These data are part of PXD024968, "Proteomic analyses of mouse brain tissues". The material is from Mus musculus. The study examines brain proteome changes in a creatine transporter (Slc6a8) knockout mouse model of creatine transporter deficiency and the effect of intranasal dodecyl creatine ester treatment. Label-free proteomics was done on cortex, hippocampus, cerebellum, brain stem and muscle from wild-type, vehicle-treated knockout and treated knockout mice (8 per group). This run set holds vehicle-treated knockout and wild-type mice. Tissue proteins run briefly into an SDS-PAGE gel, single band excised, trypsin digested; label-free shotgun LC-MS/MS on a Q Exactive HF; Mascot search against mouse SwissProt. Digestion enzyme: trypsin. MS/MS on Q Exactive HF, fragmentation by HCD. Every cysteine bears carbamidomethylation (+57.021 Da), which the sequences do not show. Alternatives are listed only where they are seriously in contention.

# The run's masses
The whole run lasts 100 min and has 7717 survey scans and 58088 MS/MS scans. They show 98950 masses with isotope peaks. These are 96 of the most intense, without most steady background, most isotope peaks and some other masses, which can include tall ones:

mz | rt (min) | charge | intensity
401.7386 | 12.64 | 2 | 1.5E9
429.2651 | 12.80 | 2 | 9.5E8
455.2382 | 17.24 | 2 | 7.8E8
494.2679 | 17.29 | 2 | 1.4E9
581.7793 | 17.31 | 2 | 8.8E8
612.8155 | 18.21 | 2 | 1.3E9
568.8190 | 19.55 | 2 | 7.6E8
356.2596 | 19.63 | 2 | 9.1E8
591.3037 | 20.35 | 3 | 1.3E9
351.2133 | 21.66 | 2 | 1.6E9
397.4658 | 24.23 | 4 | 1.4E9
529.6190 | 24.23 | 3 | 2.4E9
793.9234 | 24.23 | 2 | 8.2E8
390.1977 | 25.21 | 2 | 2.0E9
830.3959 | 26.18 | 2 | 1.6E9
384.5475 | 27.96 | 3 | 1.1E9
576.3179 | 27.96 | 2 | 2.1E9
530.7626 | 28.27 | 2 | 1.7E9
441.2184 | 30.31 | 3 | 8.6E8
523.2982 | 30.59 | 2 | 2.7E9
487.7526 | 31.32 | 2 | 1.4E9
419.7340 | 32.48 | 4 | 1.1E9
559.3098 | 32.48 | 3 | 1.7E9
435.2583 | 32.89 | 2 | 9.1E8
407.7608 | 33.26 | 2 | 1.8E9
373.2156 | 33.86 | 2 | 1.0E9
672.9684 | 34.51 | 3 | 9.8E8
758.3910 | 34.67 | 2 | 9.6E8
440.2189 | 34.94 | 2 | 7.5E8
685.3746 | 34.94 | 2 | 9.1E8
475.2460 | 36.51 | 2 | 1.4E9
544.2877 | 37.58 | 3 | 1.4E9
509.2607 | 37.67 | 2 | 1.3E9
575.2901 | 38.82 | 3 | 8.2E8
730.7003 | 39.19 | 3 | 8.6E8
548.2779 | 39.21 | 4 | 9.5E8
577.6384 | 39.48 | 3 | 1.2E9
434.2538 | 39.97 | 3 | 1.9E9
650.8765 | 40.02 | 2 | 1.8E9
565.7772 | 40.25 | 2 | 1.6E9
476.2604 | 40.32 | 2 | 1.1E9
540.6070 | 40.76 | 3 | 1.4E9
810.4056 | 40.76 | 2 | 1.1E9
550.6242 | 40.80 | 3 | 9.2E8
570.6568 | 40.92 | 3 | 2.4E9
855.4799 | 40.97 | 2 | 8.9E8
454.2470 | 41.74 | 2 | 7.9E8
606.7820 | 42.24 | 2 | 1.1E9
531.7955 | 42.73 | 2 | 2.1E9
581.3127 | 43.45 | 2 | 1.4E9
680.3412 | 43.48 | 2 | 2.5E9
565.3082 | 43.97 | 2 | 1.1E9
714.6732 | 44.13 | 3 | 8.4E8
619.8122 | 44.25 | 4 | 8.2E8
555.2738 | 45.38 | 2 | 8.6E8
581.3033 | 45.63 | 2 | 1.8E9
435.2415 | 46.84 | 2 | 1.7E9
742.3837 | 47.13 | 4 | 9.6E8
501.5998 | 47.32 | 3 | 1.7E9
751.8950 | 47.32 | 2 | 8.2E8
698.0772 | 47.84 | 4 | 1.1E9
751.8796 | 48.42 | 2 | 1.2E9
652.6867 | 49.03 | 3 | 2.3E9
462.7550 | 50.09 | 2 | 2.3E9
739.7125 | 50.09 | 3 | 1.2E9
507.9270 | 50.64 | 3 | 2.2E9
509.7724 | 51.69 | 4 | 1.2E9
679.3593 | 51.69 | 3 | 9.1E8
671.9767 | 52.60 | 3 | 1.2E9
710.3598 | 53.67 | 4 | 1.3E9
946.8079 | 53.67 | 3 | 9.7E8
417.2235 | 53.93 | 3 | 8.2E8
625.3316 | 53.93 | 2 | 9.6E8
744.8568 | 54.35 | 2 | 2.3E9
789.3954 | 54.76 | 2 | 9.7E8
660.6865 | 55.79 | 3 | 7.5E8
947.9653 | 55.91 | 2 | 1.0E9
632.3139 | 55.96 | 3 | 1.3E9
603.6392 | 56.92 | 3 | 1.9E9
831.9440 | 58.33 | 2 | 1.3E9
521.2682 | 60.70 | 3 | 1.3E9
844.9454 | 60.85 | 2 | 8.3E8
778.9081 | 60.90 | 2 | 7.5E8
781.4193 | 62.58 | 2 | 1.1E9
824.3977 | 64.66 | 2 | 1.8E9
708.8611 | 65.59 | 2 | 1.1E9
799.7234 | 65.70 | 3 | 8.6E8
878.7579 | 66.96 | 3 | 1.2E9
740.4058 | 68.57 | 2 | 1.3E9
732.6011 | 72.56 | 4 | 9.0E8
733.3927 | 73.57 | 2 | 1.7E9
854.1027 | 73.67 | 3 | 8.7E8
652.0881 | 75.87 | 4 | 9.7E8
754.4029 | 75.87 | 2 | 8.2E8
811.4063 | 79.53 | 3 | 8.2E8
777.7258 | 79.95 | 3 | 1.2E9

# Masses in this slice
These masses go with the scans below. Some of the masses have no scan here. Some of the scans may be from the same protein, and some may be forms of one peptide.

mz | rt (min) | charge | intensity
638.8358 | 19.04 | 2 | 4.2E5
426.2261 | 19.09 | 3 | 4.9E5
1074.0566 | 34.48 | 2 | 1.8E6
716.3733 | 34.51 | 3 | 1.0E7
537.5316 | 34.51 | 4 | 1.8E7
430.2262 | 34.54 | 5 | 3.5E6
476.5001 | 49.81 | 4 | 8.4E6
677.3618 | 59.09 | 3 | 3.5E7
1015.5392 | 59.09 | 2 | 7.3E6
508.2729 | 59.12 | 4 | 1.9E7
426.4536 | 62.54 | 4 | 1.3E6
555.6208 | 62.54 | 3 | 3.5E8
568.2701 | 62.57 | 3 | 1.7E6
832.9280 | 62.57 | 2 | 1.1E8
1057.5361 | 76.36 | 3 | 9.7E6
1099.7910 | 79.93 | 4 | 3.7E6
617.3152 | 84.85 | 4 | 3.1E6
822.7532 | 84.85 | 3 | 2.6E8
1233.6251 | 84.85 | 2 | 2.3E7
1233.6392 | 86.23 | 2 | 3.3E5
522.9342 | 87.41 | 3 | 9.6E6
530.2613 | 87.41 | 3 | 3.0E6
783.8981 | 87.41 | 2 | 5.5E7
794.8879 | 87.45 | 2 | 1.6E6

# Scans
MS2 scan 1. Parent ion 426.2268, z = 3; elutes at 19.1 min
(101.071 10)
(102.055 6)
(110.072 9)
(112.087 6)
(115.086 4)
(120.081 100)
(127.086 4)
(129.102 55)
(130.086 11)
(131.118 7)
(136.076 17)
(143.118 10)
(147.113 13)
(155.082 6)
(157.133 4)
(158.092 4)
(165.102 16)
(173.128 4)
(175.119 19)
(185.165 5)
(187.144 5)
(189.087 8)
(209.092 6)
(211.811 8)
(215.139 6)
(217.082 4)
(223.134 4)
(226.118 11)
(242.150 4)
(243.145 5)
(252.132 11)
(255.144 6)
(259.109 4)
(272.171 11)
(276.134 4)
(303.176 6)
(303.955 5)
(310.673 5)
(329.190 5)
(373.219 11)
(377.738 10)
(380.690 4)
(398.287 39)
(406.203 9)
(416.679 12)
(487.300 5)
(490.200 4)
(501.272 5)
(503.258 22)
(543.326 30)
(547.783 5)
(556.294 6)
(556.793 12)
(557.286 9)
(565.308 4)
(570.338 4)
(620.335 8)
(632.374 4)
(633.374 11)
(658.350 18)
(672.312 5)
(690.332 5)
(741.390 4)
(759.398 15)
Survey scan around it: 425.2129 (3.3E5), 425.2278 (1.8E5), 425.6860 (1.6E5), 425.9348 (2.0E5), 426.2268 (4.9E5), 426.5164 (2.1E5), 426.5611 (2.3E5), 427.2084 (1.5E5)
Assignment: FQNKTN(deam)GITPR (near certain)
Source protein: Glycogen phosphorylase, muscle form (Pygm, Q9WUB3) (or a close relative)
Assignments: 175.119 -> y1; 272.171 -> y2; 373.219 -> y3; 543.326 -> y5; 658.350 -> y6; 759.398 -> y7; 501.272 -> y9²⁺; 276.134 -> b2; 503.258 -> b9²⁺; 158.092 -> y1-NH3; 255.144 -> y2-NH3; 741.390 -> y7-H2O; 556.294 -> y10-H2O²⁺; 556.793 -> y10-NH3²⁺; 259.109 -> b2-NH3; 187.144 -> internal IT-CO; 189.087 -> internal TN(deam)-CO; 215.139 -> internal IT; 217.082 -> internal TN(deam); 243.145 -> internal NK; 101.071 -> Imm-Q; 112.087 -> Imm-R-NH3; 120.081 -> Imm-F

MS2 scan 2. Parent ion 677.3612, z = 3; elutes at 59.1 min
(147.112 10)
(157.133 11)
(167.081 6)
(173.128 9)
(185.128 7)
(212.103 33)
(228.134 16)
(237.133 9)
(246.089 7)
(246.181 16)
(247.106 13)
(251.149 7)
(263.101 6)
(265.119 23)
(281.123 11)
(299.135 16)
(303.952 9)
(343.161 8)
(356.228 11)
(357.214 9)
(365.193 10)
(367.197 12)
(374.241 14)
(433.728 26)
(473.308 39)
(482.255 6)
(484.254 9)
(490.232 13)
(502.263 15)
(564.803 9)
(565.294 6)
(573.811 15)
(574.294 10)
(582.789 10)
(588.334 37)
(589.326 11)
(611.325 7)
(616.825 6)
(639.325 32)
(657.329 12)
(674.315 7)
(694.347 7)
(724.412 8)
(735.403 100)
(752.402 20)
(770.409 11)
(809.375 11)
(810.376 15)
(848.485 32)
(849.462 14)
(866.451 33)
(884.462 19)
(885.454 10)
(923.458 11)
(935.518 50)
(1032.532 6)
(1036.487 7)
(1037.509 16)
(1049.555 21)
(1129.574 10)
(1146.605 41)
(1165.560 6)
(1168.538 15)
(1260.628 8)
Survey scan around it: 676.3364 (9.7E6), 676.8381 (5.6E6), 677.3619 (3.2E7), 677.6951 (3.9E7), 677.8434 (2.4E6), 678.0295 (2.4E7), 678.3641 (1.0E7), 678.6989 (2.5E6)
Assignment: EYKVHINPNSLFDVQVK (near certain)
Source protein: Glycogen phosphorylase, muscle form (Pygm, Q9WUB3)
Assignments: 147.112 -> y1; 246.181 -> y2; 374.241 -> y3; 473.308 -> y4; 588.334 -> y5; 735.403 -> y6; 848.485 -> y7; 935.518 -> y8; 1049.555 -> y9; 1146.605 -> y10; 573.811 -> y10²⁺; 657.329 -> b5; 770.409 -> b6; 884.462 -> b7; 356.228 -> y3-H2O; 357.214 -> y3-NH3; 1032.532 -> y9-NH3; 1129.574 -> y10-NH3; 564.803 -> y10-H2O²⁺; 565.294 -> y10-NH3²⁺; 502.263 -> b4-H2O; 639.325 -> b5-H2O; 752.402 -> b6-H2O; 866.451 -> b7-H2O; 433.728 -> b7-H2O²⁺; 482.255 -> b8-H2O²⁺; 1165.560 -> b10-NH3; 582.789 -> b10-H2O²⁺; 265.119 -> a2; 212.103 -> internal NP; 228.134 -> internal IN; 237.133 -> internal VH; 251.149 -> internal HI; 263.101 -> internal FD; 281.123 -> internal PNS-H2O; 299.135 -> internal PNS; 343.161 -> internal DVQ; 365.193 -> internal HIN; 490.232 -> internal FDVQ; 674.315 -> internal PNSLFD

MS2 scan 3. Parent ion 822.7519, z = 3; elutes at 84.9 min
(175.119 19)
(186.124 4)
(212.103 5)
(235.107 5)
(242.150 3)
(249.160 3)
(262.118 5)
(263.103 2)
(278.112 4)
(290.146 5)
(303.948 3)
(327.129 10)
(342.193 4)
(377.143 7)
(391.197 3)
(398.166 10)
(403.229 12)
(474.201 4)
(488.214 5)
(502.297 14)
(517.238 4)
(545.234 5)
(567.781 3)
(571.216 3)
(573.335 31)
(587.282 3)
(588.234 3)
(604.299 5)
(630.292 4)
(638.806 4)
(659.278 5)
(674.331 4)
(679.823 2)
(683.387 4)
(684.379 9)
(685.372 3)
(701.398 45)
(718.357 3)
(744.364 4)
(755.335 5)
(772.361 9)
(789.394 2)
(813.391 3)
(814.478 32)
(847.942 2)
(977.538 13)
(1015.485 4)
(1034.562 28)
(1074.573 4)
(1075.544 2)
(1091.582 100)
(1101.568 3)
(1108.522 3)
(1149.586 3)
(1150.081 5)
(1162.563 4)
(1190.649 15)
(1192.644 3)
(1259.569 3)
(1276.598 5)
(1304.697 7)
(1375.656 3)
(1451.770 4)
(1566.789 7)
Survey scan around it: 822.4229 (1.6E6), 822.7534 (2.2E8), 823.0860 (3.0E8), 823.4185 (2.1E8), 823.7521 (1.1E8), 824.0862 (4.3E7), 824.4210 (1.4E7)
Assignment: APNDFNLKDFNVGGYIQAVLDR (near certain)
Source protein: Glycogen phosphorylase, muscle form (Pygm, Q9WUB3)
Assignments: 175.119 -> y1; 290.146 -> y2; 403.229 -> y3; 502.297 -> y4; 573.335 -> y5; 701.398 -> y6; 814.478 -> y7; 977.538 -> y8; 1034.562 -> y9; 1091.582 -> y10; 1190.649 -> y11; 1304.697 -> y12; 1451.770 -> y13; 1566.789 -> y14; 847.942 -> y15²⁺; 1149.586 -> y20²⁺; 398.166 -> b4; 545.234 -> b5; 659.278 -> b6; 772.361 -> b7; 1015.485 -> b9; 1162.563 -> b10; 1276.598 -> b11; 638.806 -> b11²⁺; 1375.656 -> b12; 683.387 -> y6-H2O; 342.193 -> y6-H2O²⁺; 755.335 -> b7-NH3; 1259.569 -> b11-NH3; 630.292 -> b11-NH3²⁺; 679.823 -> b12-NH3²⁺; 517.238 -> a5; 744.364 -> a7; 212.103 -> internal PN; 235.107 -> internal DF-CO; 242.150 -> internal IQ; 262.118 -> internal FN; 263.103 -> internal DF; 278.112 -> internal GGY; 327.129 -> internal PND; 377.143 -> internal NDF; 391.197 -> internal KDF; 474.201 -> internal PNDF; 1150.081 -> y20²⁺ iso1

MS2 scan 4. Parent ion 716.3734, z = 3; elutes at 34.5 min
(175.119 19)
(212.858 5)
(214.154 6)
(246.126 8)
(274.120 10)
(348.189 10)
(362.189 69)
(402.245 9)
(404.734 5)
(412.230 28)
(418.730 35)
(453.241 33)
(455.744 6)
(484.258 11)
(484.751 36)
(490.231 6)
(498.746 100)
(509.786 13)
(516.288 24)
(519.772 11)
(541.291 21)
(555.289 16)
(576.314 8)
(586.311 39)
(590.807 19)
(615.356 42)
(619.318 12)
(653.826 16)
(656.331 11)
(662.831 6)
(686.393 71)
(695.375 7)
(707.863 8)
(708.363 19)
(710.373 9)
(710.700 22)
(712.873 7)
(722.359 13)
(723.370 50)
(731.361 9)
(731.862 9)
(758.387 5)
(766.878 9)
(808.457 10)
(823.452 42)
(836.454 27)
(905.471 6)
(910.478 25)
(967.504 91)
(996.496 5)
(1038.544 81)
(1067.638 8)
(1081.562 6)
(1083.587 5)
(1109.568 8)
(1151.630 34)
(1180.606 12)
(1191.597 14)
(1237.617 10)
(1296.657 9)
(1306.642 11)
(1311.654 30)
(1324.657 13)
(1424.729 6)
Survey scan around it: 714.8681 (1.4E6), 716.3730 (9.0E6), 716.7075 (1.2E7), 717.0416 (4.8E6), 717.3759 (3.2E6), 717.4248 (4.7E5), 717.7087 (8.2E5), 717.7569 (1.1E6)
Assignment: RINMAHLCIAGSHAVNGVAR (near certain)
Source protein: Glycogen phosphorylase, muscle form (Pygm, Q9WUB3)
Assignments: 175.119 -> y1; 402.245 -> y4; 516.288 -> y5; 615.356 -> y6; 686.393 -> y7; 823.452 -> y8; 412.230 -> y8²⁺; 910.478 -> y9; 455.744 -> y9²⁺; 967.504 -> y10; 484.258 -> y10²⁺; 1038.544 -> y11; 519.772 -> y11²⁺; 1151.630 -> y12; 576.314 -> y12²⁺; 1311.654 -> y13; 656.331 -> y13²⁺; 1424.729 -> y14; 712.873 -> y14²⁺; 586.311 -> b5; 723.370 -> b6; 362.189 -> b6²⁺; 836.454 -> b7; 418.730 -> b7²⁺; 498.746 -> b8²⁺; 1109.568 -> b9; 555.289 -> b9²⁺; 1180.606 -> b10; 590.807 -> b10²⁺; 1237.617 -> b11; 619.318 -> b11²⁺; 1324.657 -> b12; 662.831 -> b12²⁺; 731.361 -> b13²⁺; 766.878 -> b14²⁺; 490.231 -> b8-NH3²⁺; 1306.642 -> b12-H2O; 653.826 -> b12-H2O²⁺; 722.359 -> b13-H2O²⁺; 695.375 -> a6; 808.457 -> a7; 1296.657 -> a12; 710.373 -> precursor-H2O³⁺; 710.700 -> precursor-NH3³⁺; 246.126 -> internal LC-CO; 274.120 -> internal LC; 731.862 -> b13²⁺ iso1

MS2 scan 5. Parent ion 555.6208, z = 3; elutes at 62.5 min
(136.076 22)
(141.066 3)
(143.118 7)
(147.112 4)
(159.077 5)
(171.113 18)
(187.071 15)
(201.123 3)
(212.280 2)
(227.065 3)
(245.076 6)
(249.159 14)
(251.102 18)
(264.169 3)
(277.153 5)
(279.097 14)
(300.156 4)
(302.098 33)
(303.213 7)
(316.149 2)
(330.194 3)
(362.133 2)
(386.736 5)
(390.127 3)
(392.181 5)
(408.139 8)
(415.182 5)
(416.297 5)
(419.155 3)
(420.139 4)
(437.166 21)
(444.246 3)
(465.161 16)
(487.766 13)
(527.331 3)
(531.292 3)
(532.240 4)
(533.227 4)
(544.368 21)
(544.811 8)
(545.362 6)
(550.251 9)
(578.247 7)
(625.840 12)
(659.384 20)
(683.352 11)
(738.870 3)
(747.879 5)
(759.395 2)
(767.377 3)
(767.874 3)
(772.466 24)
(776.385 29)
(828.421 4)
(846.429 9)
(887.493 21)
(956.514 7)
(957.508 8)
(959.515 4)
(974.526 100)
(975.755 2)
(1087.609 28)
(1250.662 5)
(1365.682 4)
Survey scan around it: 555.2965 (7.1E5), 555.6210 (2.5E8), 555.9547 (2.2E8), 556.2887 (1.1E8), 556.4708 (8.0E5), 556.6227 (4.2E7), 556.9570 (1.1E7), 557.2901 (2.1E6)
Assignment: IGEDYISDLDQLRK (near certain)
Source protein: Glycogen phosphorylase, muscle form (Pygm, Q9WUB3)
Assignments: 147.112 -> y1; 303.213 -> y2; 416.297 -> y3; 659.384 -> y5; 330.194 -> y5²⁺; 772.466 -> y6; 386.736 -> y6²⁺; 887.493 -> y7; 444.246 -> y7²⁺; 974.526 -> y8; 487.766 -> y8²⁺; 1087.609 -> y9; 1250.662 -> y10; 625.840 -> y10²⁺; 683.352 -> y11²⁺; 747.879 -> y12²⁺; 776.385 -> y13²⁺; 171.113 -> b2; 300.156 -> b3; 415.182 -> b4; 578.247 -> b5; 527.331 -> y4-NH3; 264.169 -> y4-NH3²⁺; 956.514 -> y8-H2O; 738.870 -> y12-H2O²⁺; 767.377 -> y13-H2O²⁺; 767.874 -> y13-NH3²⁺; 143.118 -> a2; 550.251 -> a5; 159.077 -> internal GE-CO; 187.071 -> internal GE; 201.123 -> internal IS; 227.065 -> internal ED-H2O; 245.076 -> internal ED; 249.159 -> internal YI-CO; 251.102 -> internal DY-CO; 277.153 -> internal YI; 279.097 -> internal DY; 302.098 -> internal GED; 316.149 -> internal ISD; 390.127 -> internal EDY-H2O; 392.181 -> internal DYI; 408.139 -> internal EDY; 465.161 -> internal GEDY; 136.076 -> Imm-Y

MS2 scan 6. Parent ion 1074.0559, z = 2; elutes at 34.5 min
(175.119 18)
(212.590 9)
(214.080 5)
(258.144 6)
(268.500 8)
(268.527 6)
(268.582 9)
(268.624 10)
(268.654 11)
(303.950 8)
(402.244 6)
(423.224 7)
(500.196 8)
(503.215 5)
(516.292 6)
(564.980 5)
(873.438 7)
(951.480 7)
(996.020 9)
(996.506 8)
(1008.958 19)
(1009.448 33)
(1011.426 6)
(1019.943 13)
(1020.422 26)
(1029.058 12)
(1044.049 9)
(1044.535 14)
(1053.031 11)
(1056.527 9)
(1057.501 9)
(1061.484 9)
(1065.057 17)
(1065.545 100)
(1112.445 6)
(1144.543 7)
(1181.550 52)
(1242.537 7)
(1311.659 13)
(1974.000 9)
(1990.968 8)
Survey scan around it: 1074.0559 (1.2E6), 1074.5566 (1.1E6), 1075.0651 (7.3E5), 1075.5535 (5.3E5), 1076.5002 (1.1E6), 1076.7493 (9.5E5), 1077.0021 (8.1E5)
Same neutral mass as scan 4, in a different charge state and at about the same time. Recurring here: scan 4's y1, y4, y5 and y13.
Assignment: RINMAHLCIAGSHAVNGVAR (very likely)
Source protein: Glycogen phosphorylase, muscle form (Pygm, Q9WUB3)
Assignments: 175.119 -> y1; 402.244 -> y4; 516.292 -> y5; 1311.659 -> y13; 1990.968 -> y19; 996.020 -> y19²⁺; 996.506 -> b8; 873.438 -> b16²⁺; 951.480 -> b18²⁺; 1974.000 -> y19-NH3; 1065.057 -> precursor-H2O²⁺; 1065.545 -> precursor-NH3²⁺

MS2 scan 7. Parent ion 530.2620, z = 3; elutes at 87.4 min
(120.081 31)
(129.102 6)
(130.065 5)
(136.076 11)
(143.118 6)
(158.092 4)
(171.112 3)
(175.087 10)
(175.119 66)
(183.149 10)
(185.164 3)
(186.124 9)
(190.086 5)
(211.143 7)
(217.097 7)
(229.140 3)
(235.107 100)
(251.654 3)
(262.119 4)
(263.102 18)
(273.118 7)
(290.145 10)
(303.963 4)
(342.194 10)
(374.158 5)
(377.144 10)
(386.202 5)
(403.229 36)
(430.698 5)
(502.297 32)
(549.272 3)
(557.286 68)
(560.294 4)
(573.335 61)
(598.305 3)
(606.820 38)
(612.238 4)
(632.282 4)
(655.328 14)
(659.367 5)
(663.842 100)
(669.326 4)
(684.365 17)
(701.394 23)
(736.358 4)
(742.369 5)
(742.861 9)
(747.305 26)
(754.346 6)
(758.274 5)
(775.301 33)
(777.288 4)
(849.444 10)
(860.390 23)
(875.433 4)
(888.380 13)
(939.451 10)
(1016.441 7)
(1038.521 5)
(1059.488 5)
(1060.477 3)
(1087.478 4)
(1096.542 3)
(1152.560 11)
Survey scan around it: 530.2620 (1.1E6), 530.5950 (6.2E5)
Assignment: unassigned

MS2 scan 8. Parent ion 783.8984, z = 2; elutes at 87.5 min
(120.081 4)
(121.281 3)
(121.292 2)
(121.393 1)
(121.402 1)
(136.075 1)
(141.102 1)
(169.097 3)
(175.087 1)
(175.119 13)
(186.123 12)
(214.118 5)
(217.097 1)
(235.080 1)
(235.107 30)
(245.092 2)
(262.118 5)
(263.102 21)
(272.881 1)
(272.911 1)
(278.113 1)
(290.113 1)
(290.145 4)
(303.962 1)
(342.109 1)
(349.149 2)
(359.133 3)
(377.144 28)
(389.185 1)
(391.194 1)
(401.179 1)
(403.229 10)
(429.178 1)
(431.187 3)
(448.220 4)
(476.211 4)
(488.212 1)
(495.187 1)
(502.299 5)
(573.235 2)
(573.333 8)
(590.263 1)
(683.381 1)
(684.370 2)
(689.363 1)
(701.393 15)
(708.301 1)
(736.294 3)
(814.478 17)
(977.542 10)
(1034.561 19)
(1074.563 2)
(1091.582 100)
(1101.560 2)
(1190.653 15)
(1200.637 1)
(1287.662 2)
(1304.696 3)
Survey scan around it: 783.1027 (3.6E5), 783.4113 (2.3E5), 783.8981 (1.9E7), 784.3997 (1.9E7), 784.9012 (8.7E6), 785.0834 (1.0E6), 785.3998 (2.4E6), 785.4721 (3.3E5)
Relative to scan 3, the neutral mass is about 899.45 Da lighter. Recurring here: that scan's y5, y6, y7, y8, y9, y10, y11 and y12. Shifted by that mass: scan 3's b11 to 377.144 (b3 here), b12 to 476.211 (b4 here).
Assignment: DFNVGGYIQAVLDR (near certain)
Source protein: Glycogen phosphorylase, muscle form (Pygm, Q9WUB3)
Assignments: 175.119 -> y1; 290.145 -> y2; 403.229 -> y3; 502.299 -> y4; 573.333 -> y5; 701.393 -> y6; 814.478 -> y7; 977.542 -> y8; 1034.561 -> y9; 1091.582 -> y10; 1190.653 -> y11; 1304.696 -> y12; 263.102 -> b2; 377.144 -> b3; 476.211 -> b4; 590.263 -> b6; 683.381 -> y6-H2O; 684.370 -> y6-NH3; 1074.563 -> y10-NH3; 1287.662 -> y12-NH3; 245.092 -> b2-H2O; 359.133 -> b3-H2O; 573.235 -> b6-NH3; 736.294 -> b7-NH3; 235.107 -> a2; 349.149 -> a3; 448.220 -> a4; 186.123 -> internal NV-CO; 214.118 -> internal NV; 262.118 -> internal FN; 278.113 -> internal GGY; 391.194 -> internal GGYI; 120.081 -> Imm-F; 136.075 -> Imm-Y

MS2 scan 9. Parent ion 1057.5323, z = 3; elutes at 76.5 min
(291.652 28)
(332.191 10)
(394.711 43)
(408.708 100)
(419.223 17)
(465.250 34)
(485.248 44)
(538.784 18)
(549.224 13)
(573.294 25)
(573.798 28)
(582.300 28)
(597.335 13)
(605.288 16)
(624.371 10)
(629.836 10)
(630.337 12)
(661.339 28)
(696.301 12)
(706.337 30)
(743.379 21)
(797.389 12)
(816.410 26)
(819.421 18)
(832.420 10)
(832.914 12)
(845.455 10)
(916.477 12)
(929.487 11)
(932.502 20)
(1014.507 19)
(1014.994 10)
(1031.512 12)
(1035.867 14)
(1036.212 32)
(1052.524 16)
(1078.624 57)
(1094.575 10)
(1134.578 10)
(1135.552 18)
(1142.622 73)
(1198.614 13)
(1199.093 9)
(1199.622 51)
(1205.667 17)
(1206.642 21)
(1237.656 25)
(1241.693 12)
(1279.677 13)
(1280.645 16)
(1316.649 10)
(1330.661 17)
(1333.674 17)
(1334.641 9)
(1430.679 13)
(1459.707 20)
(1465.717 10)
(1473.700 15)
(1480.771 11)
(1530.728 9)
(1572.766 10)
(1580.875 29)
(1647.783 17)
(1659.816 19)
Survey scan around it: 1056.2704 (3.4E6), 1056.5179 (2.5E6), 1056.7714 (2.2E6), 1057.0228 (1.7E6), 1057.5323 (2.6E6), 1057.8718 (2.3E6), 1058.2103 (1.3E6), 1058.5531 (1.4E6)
Assignment: TNFDAFPDKVAIQLN(deam)DTHPSLAIPELM(ox)R (long shot); or TNFDAFPDKVAIQLNDTHPSLAIPELM(ox)R picked at isotope +1 (long shot); or TNFDAFPDKVAIQ(deam)LNDTHPSLAIPELM(ox)R (long shot)
Source protein: Glycogen phosphorylase, muscle form (Pygm, Q9WUB3)
Assignments for the leading candidate: 661.339 -> y5; 845.455 -> y7; 1142.622 -> y10; 1279.677 -> y11; 549.224 -> b5; 696.301 -> b6; 1135.552 -> b10; 1014.994 -> b18²⁺; 1199.093 -> b22²⁺; 597.335 -> y5-CH4SO; 1078.624 -> y10-CH4SO; 797.389 -> y14-NH3²⁺; 1430.679 -> b13-NH3

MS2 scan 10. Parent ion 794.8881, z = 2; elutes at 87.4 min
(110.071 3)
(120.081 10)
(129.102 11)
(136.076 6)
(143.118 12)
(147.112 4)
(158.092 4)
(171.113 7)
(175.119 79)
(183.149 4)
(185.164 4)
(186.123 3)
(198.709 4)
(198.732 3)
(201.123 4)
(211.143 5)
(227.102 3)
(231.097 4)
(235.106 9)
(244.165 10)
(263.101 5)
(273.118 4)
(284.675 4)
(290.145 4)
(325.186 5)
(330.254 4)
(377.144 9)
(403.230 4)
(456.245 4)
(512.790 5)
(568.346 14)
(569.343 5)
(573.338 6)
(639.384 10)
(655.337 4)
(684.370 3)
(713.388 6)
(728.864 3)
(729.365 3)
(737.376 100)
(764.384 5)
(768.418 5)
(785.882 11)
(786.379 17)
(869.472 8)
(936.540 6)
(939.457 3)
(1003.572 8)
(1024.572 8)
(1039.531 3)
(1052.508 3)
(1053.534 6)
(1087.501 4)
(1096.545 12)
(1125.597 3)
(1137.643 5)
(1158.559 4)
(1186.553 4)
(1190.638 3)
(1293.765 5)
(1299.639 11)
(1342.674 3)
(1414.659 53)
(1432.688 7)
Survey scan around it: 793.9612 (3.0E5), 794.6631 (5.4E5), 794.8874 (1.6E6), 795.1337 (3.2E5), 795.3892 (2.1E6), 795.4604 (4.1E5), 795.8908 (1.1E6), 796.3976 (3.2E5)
Assignment: unidentified

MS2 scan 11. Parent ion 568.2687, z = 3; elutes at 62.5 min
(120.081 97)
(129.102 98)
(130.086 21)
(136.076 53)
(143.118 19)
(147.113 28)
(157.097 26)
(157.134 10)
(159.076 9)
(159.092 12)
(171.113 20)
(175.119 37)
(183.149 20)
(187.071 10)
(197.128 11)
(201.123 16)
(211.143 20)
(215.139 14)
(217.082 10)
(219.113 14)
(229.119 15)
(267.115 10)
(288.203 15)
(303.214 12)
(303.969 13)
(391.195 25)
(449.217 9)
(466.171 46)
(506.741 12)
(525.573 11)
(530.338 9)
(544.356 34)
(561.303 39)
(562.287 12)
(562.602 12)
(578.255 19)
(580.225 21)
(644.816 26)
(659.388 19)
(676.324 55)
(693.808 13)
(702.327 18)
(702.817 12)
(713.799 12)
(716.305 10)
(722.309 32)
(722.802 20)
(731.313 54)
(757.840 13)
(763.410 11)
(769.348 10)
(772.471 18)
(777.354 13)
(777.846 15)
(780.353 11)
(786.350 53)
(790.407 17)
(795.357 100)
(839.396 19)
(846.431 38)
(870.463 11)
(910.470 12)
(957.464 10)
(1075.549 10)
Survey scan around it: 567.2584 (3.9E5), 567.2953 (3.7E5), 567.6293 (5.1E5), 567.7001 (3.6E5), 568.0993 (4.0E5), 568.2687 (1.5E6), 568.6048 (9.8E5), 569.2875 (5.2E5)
Relative to scan 5, the neutral mass is about 37.94 Da heavier. The peaks in common include scan 5's b2, y1, y2, y5 and y6. Shifted by that mass, divided by the ion's charge: that scan's y8²⁺ to 506.741, y10²⁺ to 644.816, y11²⁺ to 702.327, y13²⁺ to 795.357.
Assignment: IGEDYISDLDQLRK with a calcium ion in place of two protons (+37.947 Da); the site is not settled (very likely)
Source protein: Glycogen phosphorylase, muscle form (Pygm, Q9WUB3)
Assignments: 147.113 -> y1; 303.214 -> y2; 544.356 -> y4; 659.388 -> y5; 772.471 -> y6; 506.741 -> y8²⁺; 644.816 -> y10²⁺; 702.327 -> y11²⁺; 795.357 -> y13²⁺; 171.113 -> b2; 129.102 -> y1-H2O; 130.086 -> y1-NH3; 693.808 -> y11-NH3²⁺; 757.840 -> y12-H2O²⁺; 786.350 -> y13-H2O²⁺; 143.118 -> a2; 136.076 -> Imm-Y

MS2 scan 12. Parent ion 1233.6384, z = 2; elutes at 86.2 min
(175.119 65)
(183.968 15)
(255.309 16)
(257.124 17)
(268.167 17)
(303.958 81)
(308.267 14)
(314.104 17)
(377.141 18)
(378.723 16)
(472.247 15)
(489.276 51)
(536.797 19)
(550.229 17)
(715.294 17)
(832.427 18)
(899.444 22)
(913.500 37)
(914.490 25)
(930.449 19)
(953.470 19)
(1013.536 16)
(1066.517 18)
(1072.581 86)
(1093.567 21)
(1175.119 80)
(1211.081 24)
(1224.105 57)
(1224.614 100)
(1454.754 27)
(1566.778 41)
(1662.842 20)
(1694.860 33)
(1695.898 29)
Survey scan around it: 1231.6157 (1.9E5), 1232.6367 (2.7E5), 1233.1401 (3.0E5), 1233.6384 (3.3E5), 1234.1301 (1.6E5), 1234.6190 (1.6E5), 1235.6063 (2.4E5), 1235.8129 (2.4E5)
Assignment: DFNVGGYIQAVLDRNLAENISR picked at isotope +2 (very likely)
Source protein: Glycogen phosphorylase, muscle form (Pygm, Q9WUB3)
Assignments: 175.119 -> y1; 489.276 -> y4; 1072.581 -> y9; 1175.119 -> y21²⁺; 377.141 -> b3; 1662.842 -> b15; 472.247 -> y4-NH3; 899.444 -> y8-NH3; 1224.105 -> precursor-NH3²⁺; 1224.614 -> precursor-NH3²⁺ iso1

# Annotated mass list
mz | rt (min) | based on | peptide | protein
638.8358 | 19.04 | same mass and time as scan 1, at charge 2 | FQNKTN(deam)GITPR | Pygm (or a close relative)
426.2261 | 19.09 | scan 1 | FQNKTN(deam)GITPR | Pygm (or a close relative)
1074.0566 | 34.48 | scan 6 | RINMAHLCIAGSHAVNGVAR | Pygm
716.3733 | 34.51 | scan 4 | RINMAHLCIAGSHAVNGVAR | Pygm
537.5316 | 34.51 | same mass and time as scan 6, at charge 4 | RINMAHLCIAGSHAVNGVAR | Pygm
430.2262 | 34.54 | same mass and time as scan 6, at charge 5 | RINMAHLCIAGSHAVNGVAR | Pygm
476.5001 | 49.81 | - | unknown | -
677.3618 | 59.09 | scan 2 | EYKVHINPNSLFDVQVK | Pygm
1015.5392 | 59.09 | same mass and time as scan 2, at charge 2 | EYKVHINPNSLFDVQVK | Pygm
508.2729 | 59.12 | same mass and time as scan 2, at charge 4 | EYKVHINPNSLFDVQVK | Pygm
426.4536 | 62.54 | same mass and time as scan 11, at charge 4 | IGEDYISDLDQLRK plus a calcium ion in place of two protons (+37.947 Da), site not determined | Pygm
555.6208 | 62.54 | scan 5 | IGEDYISDLDQLRK | Pygm
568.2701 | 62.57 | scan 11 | IGEDYISDLDQLRK with a calcium ion in place of two protons (+37.947 Da); the site is not settled | Pygm
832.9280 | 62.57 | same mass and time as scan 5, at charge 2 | IGEDYISDLDQLRK | Pygm
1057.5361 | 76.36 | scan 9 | TNFDAFPDKVAIQLN(deam)DTHPSLAIPELM(ox)R (modification uncertain) | Pygm
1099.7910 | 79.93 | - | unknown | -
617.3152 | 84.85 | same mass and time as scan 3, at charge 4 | APNDFNLKDFNVGGYIQAVLDR | Pygm
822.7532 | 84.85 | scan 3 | APNDFNLKDFNVGGYIQAVLDR | Pygm
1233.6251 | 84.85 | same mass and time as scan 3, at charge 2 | APNDFNLKDFNVGGYIQAVLDR | Pygm
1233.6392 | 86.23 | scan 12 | DFNVGGYIQAVLDRNLAENISR picked at isotope +2 | Pygm
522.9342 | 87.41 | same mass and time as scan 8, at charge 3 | DFNVGGYIQAVLDR | Pygm
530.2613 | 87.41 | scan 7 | unknown | -
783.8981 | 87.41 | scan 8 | DFNVGGYIQAVLDR | Pygm
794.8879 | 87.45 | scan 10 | unknown | -

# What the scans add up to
- Scans 1, 2, 3, 4, 5, 6, 8, 9, 11 and 12: 8 peptides of Glycogen phosphorylase, muscle form (Pygm, Q9WUB3). These scans cover residues 249-278, 325-352, 439-458, 480-490, 508-521 and 553-569 of its 842 residues. 1 of the peptides could also come from a close relative.